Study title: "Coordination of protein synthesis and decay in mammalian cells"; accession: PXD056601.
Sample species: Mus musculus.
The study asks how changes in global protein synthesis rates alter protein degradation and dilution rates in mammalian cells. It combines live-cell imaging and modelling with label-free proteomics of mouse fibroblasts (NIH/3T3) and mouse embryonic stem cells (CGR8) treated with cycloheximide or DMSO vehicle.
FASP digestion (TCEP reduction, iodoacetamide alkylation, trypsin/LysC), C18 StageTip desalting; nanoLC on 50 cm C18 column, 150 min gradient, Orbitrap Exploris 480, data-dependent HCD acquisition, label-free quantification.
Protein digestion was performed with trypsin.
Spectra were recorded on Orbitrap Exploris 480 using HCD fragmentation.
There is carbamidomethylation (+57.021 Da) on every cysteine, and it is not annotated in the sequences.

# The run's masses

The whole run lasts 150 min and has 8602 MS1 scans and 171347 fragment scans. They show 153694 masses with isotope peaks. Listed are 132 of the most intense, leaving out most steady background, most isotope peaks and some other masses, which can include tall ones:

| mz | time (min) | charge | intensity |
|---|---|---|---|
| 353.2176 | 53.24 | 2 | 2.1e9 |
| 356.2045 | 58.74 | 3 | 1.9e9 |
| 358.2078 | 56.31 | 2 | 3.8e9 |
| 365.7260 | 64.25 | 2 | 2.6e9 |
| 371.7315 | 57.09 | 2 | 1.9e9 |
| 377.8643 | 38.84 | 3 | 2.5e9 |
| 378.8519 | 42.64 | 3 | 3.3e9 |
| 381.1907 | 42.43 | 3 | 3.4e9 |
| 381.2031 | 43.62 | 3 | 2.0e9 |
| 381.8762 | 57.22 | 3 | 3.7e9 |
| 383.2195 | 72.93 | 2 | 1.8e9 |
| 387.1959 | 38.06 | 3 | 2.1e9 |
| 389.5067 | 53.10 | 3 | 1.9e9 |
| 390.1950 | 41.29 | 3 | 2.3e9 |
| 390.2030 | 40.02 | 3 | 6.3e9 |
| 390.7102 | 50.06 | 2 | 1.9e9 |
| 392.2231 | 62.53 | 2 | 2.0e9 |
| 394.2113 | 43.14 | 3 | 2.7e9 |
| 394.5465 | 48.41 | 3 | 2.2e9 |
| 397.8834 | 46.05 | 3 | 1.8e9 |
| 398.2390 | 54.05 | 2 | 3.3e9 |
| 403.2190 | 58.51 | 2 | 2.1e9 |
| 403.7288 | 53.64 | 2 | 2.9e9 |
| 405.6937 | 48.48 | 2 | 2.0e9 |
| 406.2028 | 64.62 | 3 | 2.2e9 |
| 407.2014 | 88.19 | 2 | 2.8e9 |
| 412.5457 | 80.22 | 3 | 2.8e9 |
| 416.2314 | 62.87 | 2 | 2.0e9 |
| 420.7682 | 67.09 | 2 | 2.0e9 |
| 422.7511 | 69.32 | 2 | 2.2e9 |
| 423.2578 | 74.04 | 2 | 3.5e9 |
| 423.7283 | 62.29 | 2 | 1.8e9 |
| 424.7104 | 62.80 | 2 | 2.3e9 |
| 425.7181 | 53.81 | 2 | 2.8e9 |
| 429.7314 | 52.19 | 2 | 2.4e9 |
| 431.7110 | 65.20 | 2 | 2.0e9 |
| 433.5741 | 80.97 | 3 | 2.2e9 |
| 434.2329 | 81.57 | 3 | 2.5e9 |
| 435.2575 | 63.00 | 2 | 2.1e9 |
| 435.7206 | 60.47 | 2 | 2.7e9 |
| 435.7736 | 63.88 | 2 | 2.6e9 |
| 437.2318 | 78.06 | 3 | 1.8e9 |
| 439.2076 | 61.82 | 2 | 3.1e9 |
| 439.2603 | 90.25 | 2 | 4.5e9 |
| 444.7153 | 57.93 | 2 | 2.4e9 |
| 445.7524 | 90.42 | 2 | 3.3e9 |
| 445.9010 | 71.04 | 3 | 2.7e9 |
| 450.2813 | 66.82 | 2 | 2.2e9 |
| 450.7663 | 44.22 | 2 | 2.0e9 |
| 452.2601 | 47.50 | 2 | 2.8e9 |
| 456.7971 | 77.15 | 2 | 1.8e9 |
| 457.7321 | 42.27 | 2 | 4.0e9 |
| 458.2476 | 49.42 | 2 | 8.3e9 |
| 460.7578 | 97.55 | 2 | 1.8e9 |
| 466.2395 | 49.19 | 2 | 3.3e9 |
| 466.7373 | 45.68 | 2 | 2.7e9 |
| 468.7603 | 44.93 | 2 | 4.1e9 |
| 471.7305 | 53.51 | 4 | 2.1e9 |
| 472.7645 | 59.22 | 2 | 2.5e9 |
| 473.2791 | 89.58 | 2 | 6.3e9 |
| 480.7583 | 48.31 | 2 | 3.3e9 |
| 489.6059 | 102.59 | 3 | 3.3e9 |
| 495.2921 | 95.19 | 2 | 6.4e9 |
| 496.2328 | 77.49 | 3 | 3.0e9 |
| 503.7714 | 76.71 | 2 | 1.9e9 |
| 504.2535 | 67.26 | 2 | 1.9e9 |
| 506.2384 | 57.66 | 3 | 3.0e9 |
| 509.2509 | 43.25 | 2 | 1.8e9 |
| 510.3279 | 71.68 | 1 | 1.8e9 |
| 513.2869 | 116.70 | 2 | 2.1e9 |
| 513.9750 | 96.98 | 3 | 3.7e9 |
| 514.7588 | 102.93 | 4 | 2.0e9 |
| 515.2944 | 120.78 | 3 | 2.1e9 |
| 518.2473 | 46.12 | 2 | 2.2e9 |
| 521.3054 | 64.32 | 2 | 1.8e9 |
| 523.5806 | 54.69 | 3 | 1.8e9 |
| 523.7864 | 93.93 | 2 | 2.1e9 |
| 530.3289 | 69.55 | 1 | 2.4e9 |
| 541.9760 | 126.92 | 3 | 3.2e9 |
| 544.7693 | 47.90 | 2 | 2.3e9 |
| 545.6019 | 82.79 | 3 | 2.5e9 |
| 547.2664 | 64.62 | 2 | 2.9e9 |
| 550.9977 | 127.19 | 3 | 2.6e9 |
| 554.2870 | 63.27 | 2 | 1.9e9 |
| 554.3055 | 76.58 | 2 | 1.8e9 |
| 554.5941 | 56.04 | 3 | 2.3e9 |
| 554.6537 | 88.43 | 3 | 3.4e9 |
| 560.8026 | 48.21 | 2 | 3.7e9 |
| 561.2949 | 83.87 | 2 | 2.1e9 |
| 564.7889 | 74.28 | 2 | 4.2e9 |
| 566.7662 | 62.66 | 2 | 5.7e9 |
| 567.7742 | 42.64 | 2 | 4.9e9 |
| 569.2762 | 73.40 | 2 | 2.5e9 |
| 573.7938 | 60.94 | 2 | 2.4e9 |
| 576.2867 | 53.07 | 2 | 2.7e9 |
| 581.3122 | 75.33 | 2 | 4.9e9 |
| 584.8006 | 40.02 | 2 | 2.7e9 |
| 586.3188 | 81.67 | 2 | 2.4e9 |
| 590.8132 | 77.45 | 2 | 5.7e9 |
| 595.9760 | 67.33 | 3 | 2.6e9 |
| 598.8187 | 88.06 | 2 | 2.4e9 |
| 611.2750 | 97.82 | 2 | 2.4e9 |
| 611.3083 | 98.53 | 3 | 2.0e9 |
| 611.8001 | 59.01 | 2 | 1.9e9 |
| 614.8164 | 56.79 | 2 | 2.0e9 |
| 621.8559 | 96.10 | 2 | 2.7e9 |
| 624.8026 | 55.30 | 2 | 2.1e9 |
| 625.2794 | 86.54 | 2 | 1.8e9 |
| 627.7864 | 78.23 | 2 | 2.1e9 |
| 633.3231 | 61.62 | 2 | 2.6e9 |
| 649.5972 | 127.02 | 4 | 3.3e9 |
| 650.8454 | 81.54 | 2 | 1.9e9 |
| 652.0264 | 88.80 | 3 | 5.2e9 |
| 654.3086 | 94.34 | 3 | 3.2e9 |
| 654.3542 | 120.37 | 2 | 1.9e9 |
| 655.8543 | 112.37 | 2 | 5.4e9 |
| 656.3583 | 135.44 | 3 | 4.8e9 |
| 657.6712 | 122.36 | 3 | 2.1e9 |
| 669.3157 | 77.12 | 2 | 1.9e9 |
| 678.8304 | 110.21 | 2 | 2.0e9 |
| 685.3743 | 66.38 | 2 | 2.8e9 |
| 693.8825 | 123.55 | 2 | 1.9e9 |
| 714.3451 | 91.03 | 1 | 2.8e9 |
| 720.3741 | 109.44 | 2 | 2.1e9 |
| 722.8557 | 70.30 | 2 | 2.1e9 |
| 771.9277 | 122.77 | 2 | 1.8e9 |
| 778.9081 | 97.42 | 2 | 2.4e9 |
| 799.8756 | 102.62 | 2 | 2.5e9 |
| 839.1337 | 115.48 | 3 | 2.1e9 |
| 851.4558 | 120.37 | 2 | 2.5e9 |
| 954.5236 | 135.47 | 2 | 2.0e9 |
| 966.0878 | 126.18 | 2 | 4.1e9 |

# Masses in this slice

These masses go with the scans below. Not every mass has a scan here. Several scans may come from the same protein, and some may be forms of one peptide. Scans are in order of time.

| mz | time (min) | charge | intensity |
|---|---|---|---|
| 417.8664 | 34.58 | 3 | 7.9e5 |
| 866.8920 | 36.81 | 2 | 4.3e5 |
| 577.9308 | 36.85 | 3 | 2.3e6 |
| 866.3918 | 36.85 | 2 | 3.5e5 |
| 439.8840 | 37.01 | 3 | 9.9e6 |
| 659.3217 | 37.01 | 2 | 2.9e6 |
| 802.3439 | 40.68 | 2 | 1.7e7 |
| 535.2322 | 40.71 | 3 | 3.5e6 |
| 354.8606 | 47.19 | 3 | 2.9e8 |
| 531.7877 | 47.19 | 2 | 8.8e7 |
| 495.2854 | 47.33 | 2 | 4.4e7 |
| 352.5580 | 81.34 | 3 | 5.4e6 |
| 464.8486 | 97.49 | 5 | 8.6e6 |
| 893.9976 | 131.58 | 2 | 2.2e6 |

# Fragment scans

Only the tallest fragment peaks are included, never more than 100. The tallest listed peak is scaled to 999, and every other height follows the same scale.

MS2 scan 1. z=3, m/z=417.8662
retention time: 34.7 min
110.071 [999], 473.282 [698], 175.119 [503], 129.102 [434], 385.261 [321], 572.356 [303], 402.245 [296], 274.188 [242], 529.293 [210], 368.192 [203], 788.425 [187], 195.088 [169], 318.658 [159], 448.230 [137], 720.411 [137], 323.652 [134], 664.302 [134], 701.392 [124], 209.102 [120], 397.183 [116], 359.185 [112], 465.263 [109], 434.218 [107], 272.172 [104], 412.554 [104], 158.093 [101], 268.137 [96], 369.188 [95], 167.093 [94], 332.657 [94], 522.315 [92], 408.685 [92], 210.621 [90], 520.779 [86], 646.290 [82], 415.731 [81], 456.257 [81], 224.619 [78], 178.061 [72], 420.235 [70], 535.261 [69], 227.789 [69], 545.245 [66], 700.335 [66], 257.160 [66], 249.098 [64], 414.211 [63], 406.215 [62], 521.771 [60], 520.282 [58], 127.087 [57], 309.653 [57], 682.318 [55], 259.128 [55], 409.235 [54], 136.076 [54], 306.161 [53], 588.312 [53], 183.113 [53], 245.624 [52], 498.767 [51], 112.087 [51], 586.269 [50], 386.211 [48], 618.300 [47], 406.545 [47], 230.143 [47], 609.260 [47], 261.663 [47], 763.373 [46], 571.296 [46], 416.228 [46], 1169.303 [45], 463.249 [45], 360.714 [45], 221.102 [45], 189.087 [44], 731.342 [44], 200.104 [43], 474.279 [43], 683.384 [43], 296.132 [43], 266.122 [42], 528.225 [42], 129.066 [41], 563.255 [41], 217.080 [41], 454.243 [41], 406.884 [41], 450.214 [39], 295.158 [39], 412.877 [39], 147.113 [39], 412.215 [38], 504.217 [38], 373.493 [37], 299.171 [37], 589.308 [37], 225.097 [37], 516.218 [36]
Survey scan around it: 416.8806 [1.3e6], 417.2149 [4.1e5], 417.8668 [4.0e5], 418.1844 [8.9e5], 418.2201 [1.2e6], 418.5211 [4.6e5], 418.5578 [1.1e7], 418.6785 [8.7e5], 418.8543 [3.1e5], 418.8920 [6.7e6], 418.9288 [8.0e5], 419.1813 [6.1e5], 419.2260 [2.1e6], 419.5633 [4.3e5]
Fragment matches:
immonium H: 110.07
immonium R-NH3: 112.09
y1-NH3: 158.09
y1: 175.12
b4^2: 224.62
b5-H2O^2: 259.13
b5^2: 268.14
b6-H2O^2: 323.65
b6^2: 332.66
b7-H2O^2: 397.18
a4: 420.24
b4: 448.23
b5: 535.26
b6-H2O: 646.29
b6: 664.30
Best candidate: KTMSSEFHER (prob. 60%)

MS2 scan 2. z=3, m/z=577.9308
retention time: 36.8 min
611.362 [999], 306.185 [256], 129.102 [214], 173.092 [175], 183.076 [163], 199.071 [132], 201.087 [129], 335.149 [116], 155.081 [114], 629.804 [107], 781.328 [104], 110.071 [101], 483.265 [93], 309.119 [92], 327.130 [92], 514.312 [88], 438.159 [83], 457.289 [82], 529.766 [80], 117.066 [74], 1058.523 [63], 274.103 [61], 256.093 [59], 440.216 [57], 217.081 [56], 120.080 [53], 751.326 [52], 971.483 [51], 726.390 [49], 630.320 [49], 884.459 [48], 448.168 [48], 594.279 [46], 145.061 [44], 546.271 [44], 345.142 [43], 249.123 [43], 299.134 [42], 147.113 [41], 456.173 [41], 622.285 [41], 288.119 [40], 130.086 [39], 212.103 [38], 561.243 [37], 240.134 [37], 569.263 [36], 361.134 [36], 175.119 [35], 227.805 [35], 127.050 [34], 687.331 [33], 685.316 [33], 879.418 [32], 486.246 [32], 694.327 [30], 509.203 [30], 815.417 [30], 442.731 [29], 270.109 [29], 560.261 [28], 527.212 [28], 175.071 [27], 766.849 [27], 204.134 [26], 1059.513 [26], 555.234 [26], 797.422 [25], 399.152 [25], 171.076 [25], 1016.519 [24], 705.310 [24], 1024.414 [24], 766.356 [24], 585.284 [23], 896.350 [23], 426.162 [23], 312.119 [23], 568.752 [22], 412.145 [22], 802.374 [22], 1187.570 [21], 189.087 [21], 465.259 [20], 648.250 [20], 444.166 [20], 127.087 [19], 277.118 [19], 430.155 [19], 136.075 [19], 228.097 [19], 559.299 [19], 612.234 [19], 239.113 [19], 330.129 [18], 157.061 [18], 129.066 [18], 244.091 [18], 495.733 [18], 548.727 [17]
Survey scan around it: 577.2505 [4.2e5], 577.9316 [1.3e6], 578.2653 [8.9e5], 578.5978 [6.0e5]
Fragment matches:
int GS-CO: 117.07
int GS-H2O: 127.05
int PG-CO: 127.09
int AG: 129.07
y1-H2O: 129.10
y1-NH3: 130.09
int GS: 145.06
y1: 147.11
int PG: 155.08
int SS-H2O: 157.06
a2: 173.09
int SS: 175.07
b2-H2O: 183.08
int SE-CO: 189.09
int SE-H2O: 199.07
b2: 201.09
int GPG: 212.10
int SE: 217.08
int GSE-H2O: 256.09
int DPG: 270.11
int GSE: 274.10
int SEA: 288.12
y6^2: 306.19
int EAE-H2O: 312.12
b4-H2O: 327.13
int EAE: 330.13
b4: 345.14
int SSAD: 361.13
y9^2: 442.73
b5-H2O: 456.17
y4: 457.29
int PGPGR: 465.26
y10^2: 486.25
y5: 514.31
b6-H2O: 527.21
y11^2: 529.77
y12-H2O^2: 585.28
y12^2: 594.28
y6: 611.36
y13^2: 629.80
y14-H2O^2: 685.32
y14^2: 694.33
y7: 726.39
y16^2: 766.36
y8: 797.42
y9: 884.46
y10: 971.48
y11: 1058.52
y12: 1187.57
Best candidate: EAGSEAESSSADPGPGRK (prob. 98%)

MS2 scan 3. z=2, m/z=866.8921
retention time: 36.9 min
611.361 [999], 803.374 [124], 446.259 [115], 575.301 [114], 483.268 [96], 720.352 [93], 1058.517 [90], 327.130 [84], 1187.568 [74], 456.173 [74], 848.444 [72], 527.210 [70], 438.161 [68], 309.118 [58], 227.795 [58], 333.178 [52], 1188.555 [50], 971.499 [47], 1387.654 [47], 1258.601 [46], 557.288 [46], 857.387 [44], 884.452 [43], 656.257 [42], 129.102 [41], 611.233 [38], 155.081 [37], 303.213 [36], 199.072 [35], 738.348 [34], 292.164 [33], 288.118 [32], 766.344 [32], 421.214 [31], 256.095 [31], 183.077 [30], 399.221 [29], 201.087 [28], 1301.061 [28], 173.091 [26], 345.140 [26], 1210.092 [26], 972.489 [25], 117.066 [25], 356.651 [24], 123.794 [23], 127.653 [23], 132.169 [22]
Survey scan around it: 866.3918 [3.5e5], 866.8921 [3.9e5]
Fragment matches:
y1-H2O: 129.10
int PG: 155.08
a2: 173.09
b2-H2O: 183.08
b2: 201.09
int SEA: 288.12
y2: 303.21
b4-H2O: 327.13
b4: 345.14
b5-H2O: 456.17
b6-H2O: 527.21
y6: 611.36
b7-H2O: 656.26
y16^2: 766.34
prec-H2O^2: 857.39
y9: 884.45
y10: 971.50
y11: 1058.52
y12: 1187.57
y13: 1258.60
y14: 1387.65
Best candidate: EAGSEAESSSADPGPGRK isolated at M+1 (prob. 99%)

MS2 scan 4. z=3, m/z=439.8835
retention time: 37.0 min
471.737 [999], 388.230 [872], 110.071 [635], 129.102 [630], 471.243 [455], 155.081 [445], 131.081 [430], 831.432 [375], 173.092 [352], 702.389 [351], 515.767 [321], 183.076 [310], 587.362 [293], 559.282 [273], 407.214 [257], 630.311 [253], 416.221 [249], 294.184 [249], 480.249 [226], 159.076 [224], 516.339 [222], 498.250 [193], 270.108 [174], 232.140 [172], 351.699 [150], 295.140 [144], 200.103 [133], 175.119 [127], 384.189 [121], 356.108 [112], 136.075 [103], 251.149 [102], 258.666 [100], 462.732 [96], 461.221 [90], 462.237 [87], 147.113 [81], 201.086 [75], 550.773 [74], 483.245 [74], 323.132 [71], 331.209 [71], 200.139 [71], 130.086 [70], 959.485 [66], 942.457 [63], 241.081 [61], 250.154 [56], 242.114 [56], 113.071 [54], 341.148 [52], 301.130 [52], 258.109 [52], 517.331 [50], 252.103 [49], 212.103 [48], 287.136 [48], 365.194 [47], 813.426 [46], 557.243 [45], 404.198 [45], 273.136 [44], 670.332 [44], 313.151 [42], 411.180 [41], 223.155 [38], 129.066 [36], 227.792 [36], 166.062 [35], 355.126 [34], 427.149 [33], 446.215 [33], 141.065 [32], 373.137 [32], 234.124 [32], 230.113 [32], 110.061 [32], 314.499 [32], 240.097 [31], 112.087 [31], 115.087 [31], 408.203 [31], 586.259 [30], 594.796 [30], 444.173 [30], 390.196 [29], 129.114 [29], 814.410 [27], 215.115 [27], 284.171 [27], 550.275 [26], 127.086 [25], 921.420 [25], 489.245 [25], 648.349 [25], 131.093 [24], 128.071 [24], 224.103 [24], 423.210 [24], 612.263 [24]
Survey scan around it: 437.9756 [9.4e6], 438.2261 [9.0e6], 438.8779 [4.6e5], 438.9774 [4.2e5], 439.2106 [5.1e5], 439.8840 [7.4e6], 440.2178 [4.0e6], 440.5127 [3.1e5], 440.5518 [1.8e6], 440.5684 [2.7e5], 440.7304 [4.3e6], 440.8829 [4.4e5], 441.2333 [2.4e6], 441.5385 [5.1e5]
Fragment matches:
immonium R-NH3: 112.09
immonium R: 129.11
int AS-CO: 131.08
int AS-H2O: 141.07
int AS: 159.08
a2: 173.09
y1: 175.12
b2-H2O: 183.08
int AQ: 200.10
int AK: 200.14
b2: 201.09
int ASA-H2O: 212.10
y2-NH3: 215.12
int ASA: 230.11
y2: 232.14
int QE-H2O: 240.10
y5-NH3^2: 250.15
int QE: 258.11
y5^2: 258.67
b3-H2O: 270.11
int SAQ: 287.14
y6^2: 294.18
y3: 331.21
b4-H2O: 341.15
y7^2: 351.70
int QED-H2O: 355.13
int QED: 373.14
y4: 388.23
y8-H2O^2: 407.21
y8^2: 416.22
int AQED: 444.17
y9-H2O^2: 471.24
y9-NH3^2: 471.74
y9^2: 480.25
y10^2: 515.77
y11-H2O^2: 550.28
y11-NH3^2: 550.77
y11^2: 559.28
y6: 587.36
y12^2: 594.80
y7: 702.39
y8-H2O: 813.43
y8-NH3: 814.41
y8: 831.43
y9-NH3: 942.46
y9: 959.49
Best candidate: EASAQEDAKGVGR (prob. 99%)

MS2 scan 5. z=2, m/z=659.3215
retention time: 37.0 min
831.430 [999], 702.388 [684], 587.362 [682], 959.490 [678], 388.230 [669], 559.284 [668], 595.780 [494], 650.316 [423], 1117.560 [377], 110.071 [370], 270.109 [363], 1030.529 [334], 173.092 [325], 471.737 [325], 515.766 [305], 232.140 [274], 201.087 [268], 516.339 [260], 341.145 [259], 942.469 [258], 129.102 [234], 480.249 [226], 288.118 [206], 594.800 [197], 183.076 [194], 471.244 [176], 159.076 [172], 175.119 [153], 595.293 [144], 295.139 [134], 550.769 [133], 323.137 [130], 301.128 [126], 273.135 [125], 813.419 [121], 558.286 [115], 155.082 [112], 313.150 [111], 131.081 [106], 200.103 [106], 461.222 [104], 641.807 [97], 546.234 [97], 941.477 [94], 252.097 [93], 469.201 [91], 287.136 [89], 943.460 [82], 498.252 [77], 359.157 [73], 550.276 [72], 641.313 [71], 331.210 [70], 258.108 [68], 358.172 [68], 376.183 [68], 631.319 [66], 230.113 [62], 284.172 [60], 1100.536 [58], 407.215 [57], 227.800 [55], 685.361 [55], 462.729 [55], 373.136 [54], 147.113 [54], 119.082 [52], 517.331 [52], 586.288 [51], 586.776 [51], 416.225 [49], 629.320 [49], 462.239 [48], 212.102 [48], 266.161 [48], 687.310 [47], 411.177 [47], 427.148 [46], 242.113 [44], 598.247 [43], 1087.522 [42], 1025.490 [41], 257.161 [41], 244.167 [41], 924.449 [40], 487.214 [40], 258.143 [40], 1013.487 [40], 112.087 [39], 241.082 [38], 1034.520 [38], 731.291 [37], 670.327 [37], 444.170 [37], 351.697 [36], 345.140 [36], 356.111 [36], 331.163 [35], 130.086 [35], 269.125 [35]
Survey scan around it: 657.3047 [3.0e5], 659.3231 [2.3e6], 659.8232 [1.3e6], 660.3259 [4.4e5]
The same neutral mass as scan 4, at another charge and at about the same time. Shared peaks include that scan's y7, y7^2, y8, y9, y9^2, y10^2, y11^2 and y12^2.
Fragment matches:
immonium R-NH3: 112.09
int AS-CO: 131.08
int AS: 159.08
a2: 173.09
y1: 175.12
b2-H2O: 183.08
int AQ: 200.10
b2: 201.09
int ASA-H2O: 212.10
int ASA: 230.11
y2: 232.14
int AKG: 257.16
int QE: 258.11
int SAQ-H2O: 269.13
b3-H2O: 270.11
int SAQ: 287.14
b3: 288.12
a4: 331.16
y3: 331.21
b4-H2O: 341.15
y7^2: 351.70
int ASAQ: 358.17
b4: 359.16
int QED: 373.14
y4: 388.23
y8-H2O^2: 407.22
int AQED: 444.17
b5-H2O: 469.20
y9-H2O^2: 471.24
y9-NH3^2: 471.74
y9^2: 480.25
b5: 487.21
y10^2: 515.77
y11-H2O^2: 550.28
y11-NH3^2: 550.77
y11^2: 559.28
y12-NH3^2: 586.29
y6: 587.36
y12^2: 594.80
b6-H2O: 598.25
prec-H2O^2: 650.32
y7-NH3: 685.36
y7: 702.39
b7: 731.29
y8-H2O: 813.42
y8: 831.43
y9-H2O: 941.48
y9-NH3: 942.47
y9: 959.49
y10: 1030.53
y11-NH3: 1100.54
y11: 1117.56
Best candidate: EASAQEDAKGVGR (prob. 99%)

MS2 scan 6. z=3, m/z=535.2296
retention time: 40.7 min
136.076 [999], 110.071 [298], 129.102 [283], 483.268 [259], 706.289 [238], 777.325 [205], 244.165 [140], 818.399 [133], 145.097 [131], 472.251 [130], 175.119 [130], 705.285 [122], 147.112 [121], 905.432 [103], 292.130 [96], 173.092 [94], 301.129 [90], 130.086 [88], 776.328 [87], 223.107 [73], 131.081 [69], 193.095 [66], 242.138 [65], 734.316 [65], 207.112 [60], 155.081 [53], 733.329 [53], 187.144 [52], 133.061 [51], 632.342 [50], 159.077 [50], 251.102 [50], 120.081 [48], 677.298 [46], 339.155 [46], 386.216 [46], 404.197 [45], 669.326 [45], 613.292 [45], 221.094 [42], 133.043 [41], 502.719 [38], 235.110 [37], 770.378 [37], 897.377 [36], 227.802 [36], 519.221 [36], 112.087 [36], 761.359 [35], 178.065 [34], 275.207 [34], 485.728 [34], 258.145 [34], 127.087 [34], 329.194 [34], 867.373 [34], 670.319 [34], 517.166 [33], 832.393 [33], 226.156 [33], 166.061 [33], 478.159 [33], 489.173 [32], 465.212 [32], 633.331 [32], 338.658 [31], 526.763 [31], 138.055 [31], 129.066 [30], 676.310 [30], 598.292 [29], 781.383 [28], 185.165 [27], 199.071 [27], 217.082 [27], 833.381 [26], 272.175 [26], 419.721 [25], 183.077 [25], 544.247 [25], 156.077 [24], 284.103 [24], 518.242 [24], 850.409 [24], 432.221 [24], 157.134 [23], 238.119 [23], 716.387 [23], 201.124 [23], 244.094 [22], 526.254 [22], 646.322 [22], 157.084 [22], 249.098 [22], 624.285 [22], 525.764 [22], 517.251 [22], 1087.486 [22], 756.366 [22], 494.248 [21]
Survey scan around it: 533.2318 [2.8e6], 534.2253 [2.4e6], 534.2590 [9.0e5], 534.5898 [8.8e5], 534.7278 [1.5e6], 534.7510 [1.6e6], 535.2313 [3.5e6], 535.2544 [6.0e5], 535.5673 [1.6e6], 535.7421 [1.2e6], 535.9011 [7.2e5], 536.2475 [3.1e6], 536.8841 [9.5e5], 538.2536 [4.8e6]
Compared with scan 2, this peptide measures about 128.10 Da lighter. Moved by the same mass, divided by the ion's charge: that scan's y4 to 329.19 (y3 here), y5 to 386.22 (y4 here), y6 to 483.27 (y5 here), y6^2 to 242.14 (y5^2 here), y7 to 598.29 (y6 here).
Fragment matches:
immonium R-NH3: 112.09
a2: 173.09
y1: 175.12
b2-H2O: 183.08
y5^2: 242.14
y3: 329.19
y4: 386.22
y5: 483.27
y6: 598.29
y7: 669.33
y8: 756.37
Best candidate: EAGSEAESSSADPGPGR (prob. 90%)

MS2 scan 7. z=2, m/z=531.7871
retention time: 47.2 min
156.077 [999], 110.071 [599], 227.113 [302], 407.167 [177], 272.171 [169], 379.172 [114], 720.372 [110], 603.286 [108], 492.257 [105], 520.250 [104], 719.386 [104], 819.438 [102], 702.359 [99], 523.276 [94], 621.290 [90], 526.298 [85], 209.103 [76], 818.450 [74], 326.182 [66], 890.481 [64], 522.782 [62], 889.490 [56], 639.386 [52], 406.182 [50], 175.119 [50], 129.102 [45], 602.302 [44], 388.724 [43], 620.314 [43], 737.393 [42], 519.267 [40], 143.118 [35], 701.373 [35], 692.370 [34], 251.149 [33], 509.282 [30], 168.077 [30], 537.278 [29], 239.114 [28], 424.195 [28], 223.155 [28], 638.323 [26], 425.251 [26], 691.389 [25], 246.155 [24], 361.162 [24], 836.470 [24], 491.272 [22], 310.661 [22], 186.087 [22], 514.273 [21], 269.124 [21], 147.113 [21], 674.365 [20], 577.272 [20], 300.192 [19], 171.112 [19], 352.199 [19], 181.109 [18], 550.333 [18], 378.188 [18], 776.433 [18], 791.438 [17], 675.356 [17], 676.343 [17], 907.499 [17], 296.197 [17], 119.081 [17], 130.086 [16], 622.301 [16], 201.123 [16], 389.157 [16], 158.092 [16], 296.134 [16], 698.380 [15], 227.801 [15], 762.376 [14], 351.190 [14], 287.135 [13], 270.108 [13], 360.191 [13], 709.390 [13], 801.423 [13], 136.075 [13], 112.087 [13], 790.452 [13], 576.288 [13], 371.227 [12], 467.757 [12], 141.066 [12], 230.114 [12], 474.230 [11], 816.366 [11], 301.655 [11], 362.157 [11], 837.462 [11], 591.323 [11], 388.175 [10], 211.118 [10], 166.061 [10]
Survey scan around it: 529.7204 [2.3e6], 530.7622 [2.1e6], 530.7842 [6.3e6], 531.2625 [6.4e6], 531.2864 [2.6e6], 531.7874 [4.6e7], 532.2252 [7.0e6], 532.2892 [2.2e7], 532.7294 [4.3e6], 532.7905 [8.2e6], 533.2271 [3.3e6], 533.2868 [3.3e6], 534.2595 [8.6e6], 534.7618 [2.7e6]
Fragment matches:
immonium H: 110.07
int VA-CO: 143.12
y1: 156.08
a2: 158.09
b2-H2O: 168.08
int VA: 171.11
b2: 186.09
int TV: 201.12
y2-H2O: 209.10
int TH-CO: 211.12
int HI-CO: 223.16
y2: 227.11
int TH: 239.11
int HI: 251.15
b3-H2O: 269.12
b3-NH3: 270.11
b3: 287.14
int GTH: 296.13
int TVV: 300.19
b6-H2O^2: 310.66
y3: 326.18
int THI: 352.20
b7-H2O^2: 360.19
int TVVA: 371.23
y7^2: 388.72
b4-H2O: 406.18
b4-NH3: 407.17
b4: 424.20
y4: 425.25
y9^2: 467.76
a5: 509.28
b5-H2O: 519.27
b5-NH3: 520.25
prec-H2O^2: 522.78
prec-NH3^2: 523.28
y5: 526.30
b5: 537.28
b6-H2O: 620.31
b6: 638.32
y6: 639.39
b7-H2O: 719.39
b7-NH3: 720.37
b7: 737.39
b8-H2O: 818.45
b8-NH3: 819.44
b9-H2O: 889.49
b9: 907.50
Best candidate: QGTHITVVAH (prob. 99%)

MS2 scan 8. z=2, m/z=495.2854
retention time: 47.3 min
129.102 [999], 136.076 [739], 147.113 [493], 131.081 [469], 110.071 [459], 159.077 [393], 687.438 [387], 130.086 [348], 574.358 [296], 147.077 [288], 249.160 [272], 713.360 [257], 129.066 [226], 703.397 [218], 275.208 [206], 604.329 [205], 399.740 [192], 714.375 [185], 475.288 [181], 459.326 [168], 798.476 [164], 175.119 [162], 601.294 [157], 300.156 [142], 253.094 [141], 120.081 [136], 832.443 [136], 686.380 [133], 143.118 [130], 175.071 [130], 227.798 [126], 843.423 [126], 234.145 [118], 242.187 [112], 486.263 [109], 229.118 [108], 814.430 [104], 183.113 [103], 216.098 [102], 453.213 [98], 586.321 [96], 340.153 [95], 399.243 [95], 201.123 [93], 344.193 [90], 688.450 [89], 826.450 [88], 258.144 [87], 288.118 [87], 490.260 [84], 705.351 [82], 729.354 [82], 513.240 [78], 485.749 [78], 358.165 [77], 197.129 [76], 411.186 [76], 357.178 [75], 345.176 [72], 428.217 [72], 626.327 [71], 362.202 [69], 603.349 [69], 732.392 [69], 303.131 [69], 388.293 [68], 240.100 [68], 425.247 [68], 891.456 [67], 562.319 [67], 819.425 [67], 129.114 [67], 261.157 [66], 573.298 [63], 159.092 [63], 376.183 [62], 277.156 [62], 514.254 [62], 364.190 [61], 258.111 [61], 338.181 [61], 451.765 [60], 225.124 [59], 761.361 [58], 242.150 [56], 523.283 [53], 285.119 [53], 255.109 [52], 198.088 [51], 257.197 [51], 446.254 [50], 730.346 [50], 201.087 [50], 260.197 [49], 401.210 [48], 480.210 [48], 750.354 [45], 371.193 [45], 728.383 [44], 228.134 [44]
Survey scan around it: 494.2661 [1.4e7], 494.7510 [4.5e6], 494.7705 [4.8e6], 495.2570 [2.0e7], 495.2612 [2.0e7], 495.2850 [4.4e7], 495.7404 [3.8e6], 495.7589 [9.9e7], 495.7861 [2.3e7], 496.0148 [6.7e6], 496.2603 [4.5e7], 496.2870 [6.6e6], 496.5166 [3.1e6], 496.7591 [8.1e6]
Fragment matches:
y1-H2O: 129.10
y1-NH3: 130.09
a2: 147.08
y1: 147.11
b2: 175.07
y2-H2O: 257.20
y2: 275.21
b3-H2O: 285.12
int LDA: 300.16
b3: 303.13
int QLD: 357.18
y3: 388.29
y7-H2O^2: 399.24
y7-NH3^2: 399.74
int QLDA: 428.22
y8^2: 451.77
y4: 459.33
b5-H2O: 513.24
y5: 574.36
y6: 687.44
y7-NH3: 798.48
Best candidate: SSQLDALKK (prob. 99%)

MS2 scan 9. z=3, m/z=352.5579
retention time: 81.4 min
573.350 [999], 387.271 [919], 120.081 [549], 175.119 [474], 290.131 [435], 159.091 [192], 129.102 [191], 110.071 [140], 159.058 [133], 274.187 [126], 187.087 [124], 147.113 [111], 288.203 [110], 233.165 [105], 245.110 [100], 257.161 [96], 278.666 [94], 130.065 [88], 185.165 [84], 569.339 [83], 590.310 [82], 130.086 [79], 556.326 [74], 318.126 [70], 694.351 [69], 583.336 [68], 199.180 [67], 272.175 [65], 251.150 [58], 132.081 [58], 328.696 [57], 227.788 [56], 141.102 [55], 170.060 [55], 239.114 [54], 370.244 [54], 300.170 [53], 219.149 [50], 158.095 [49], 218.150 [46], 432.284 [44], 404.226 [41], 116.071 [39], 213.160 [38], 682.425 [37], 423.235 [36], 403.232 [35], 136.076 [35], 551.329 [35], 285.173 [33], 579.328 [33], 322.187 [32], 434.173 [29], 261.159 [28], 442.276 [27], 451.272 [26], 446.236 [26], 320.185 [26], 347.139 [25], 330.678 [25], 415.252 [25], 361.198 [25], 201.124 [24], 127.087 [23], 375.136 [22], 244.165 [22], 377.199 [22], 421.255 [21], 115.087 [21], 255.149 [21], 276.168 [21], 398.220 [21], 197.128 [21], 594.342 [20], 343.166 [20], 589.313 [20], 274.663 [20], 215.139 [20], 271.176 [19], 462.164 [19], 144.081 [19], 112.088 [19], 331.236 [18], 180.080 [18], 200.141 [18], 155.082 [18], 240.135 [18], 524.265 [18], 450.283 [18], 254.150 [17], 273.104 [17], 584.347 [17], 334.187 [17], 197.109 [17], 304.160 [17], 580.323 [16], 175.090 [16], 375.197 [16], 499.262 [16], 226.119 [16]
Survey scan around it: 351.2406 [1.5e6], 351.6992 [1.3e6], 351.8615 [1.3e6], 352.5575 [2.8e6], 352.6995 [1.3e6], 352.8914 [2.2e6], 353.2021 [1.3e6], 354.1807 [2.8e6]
Fragment matches:
immonium H: 110.07
immonium F: 120.08
y1-H2O: 129.10
y1-NH3: 130.09
y1: 147.11
a2: 199.18
y2-H2O: 200.14
y2-NH3: 201.12
y2: 218.15
y5-H2O^2: 276.17
y5^2: 285.17
y3: 331.24
y7^2: 415.25
y4: 432.28
y5-H2O: 551.33
y5: 569.34
y6: 682.43
Best candidate: IIFIHTLAK (prob. 99%)

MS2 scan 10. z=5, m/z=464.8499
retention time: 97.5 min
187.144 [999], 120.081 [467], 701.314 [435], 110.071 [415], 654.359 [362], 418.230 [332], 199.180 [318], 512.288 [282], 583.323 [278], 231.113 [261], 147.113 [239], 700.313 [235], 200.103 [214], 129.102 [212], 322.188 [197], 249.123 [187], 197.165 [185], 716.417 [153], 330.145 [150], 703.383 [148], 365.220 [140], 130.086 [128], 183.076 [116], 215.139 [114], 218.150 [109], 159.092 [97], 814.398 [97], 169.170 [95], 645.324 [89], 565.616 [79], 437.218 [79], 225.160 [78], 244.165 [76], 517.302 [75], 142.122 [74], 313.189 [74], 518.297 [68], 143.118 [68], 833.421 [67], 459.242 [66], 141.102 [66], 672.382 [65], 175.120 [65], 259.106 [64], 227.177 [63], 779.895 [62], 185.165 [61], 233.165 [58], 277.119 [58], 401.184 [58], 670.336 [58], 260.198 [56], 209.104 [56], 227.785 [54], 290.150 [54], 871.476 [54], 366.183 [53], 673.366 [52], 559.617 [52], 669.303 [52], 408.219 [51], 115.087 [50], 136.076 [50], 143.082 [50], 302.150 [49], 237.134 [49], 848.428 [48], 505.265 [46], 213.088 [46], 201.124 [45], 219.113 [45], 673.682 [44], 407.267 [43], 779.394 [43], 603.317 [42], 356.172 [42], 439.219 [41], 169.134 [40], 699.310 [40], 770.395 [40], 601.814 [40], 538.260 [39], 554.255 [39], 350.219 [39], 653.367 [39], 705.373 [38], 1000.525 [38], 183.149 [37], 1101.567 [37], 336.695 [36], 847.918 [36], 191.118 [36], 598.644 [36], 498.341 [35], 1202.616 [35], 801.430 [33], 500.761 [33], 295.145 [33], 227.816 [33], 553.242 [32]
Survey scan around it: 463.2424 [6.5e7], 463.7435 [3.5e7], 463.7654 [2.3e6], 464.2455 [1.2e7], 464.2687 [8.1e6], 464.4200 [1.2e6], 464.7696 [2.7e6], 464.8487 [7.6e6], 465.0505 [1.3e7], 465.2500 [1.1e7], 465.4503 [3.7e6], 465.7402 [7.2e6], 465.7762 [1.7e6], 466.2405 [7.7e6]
Fragment matches:
immonium H: 110.07
immonium F: 120.08
y1-H2O: 129.10
y1-NH3: 130.09
y1: 147.11
a2: 187.14
b2: 215.14
y2: 260.20
int IAQ: 313.19
y5^2: 336.70
int LVH: 350.22
int HAF: 356.17
y3: 407.27
y8^2: 500.76
y4-NH3: 518.30
y14^3: 565.62
y15^3: 598.64
y10^2: 601.81
y11^2: 670.34
y5: 672.38
y13-H2O^2: 770.40
y13^2: 779.39
y13^2 M+1: 779.90
y14^2: 847.92
y7: 871.48
y8: 1000.53
y9: 1101.57
y10: 1202.62
Best candidate: TIAQLVHAFHTTEAQHQFLK (prob. 99%)

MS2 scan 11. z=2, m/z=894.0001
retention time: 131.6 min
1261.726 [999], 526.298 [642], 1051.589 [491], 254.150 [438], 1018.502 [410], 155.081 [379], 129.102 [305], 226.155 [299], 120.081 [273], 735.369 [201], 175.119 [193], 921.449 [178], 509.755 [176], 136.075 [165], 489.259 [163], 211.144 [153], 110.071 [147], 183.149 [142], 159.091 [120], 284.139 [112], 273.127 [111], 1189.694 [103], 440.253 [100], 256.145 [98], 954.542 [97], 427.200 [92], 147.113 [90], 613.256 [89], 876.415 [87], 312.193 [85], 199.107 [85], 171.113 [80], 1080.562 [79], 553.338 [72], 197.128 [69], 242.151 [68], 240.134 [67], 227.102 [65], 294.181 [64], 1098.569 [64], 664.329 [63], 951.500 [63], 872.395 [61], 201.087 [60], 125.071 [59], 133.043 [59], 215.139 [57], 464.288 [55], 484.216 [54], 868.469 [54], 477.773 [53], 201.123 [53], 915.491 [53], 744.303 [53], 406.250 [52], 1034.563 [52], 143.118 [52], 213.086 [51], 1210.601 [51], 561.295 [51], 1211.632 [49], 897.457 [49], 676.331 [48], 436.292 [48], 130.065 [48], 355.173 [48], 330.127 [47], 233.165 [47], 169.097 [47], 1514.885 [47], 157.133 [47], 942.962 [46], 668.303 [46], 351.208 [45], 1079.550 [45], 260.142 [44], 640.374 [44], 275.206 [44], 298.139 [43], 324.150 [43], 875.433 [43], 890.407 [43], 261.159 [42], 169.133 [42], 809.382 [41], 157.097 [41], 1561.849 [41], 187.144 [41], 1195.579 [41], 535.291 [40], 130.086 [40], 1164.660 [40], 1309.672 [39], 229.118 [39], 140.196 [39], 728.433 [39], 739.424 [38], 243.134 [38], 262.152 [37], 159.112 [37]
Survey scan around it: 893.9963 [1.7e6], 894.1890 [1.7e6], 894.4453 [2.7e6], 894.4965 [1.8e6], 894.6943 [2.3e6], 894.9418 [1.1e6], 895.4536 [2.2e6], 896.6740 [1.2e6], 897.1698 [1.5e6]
Fragment matches:
y1: 175.12
int VPG: 254.15
b2: 273.13
b4: 427.20
int PGVPL: 464.29
y8^2: 477.77
y9^2: 526.30
y8: 954.54
y9-NH3: 1034.56
y9: 1051.59
y11: 1261.73
Best candidate: [Acetyl]-MVPGVPLPPEIQLAQR (prob. 99%)

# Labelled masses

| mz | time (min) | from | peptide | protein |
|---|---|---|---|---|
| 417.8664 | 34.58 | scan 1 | KTMSSEFHER (uncertain) | Ccdc39, if the peptide is right |
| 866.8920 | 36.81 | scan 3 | EAGSEAESSSADPGPGRK isolated at M+1 | Rrp1 |
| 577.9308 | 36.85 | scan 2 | EAGSEAESSSADPGPGRK | Rrp1 |
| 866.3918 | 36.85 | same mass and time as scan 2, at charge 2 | EAGSEAESSSADPGPGRK | Rrp1 |
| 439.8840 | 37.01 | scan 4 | EASAQEDAKGVGR | Ermp1 |
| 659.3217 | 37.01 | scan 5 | EASAQEDAKGVGR | Ermp1 |
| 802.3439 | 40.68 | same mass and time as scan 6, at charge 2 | EAGSEAESSSADPGPGR | Rrp1 |
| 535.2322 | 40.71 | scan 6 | EAGSEAESSSADPGPGR | Rrp1 |
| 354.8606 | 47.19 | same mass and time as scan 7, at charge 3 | QGTHITVVAH | Pdhb |
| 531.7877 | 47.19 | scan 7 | QGTHITVVAH | Pdhb |
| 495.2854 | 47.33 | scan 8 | SSQLDALKK | Ermp1 |
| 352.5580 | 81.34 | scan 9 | IIFIHTLAK | Ermp1 |
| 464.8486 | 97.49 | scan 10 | TIAQLVHAFHTTEAQHQFLK | Rrp1 |
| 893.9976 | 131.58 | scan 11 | [Acetyl]-MVPGVPLPPEIQLAQR | Rrp1 |

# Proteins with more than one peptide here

- Scans 2, 3, 6, 10 and 11: 4 peptides of Ribosomal RNA processing protein 1 homolog A (Rrp1, P56183). These scans cover residues 1-16, 78-97 and 431-448 of its 494 residues.
- Scans 4, 5, 8 and 9: 3 peptides of Endoplasmic reticulum metallopeptidase 1 (Ermp1, Q3UVK0). These scans cover residues 32-44, 497-505 and 870-878 of its 898 residues.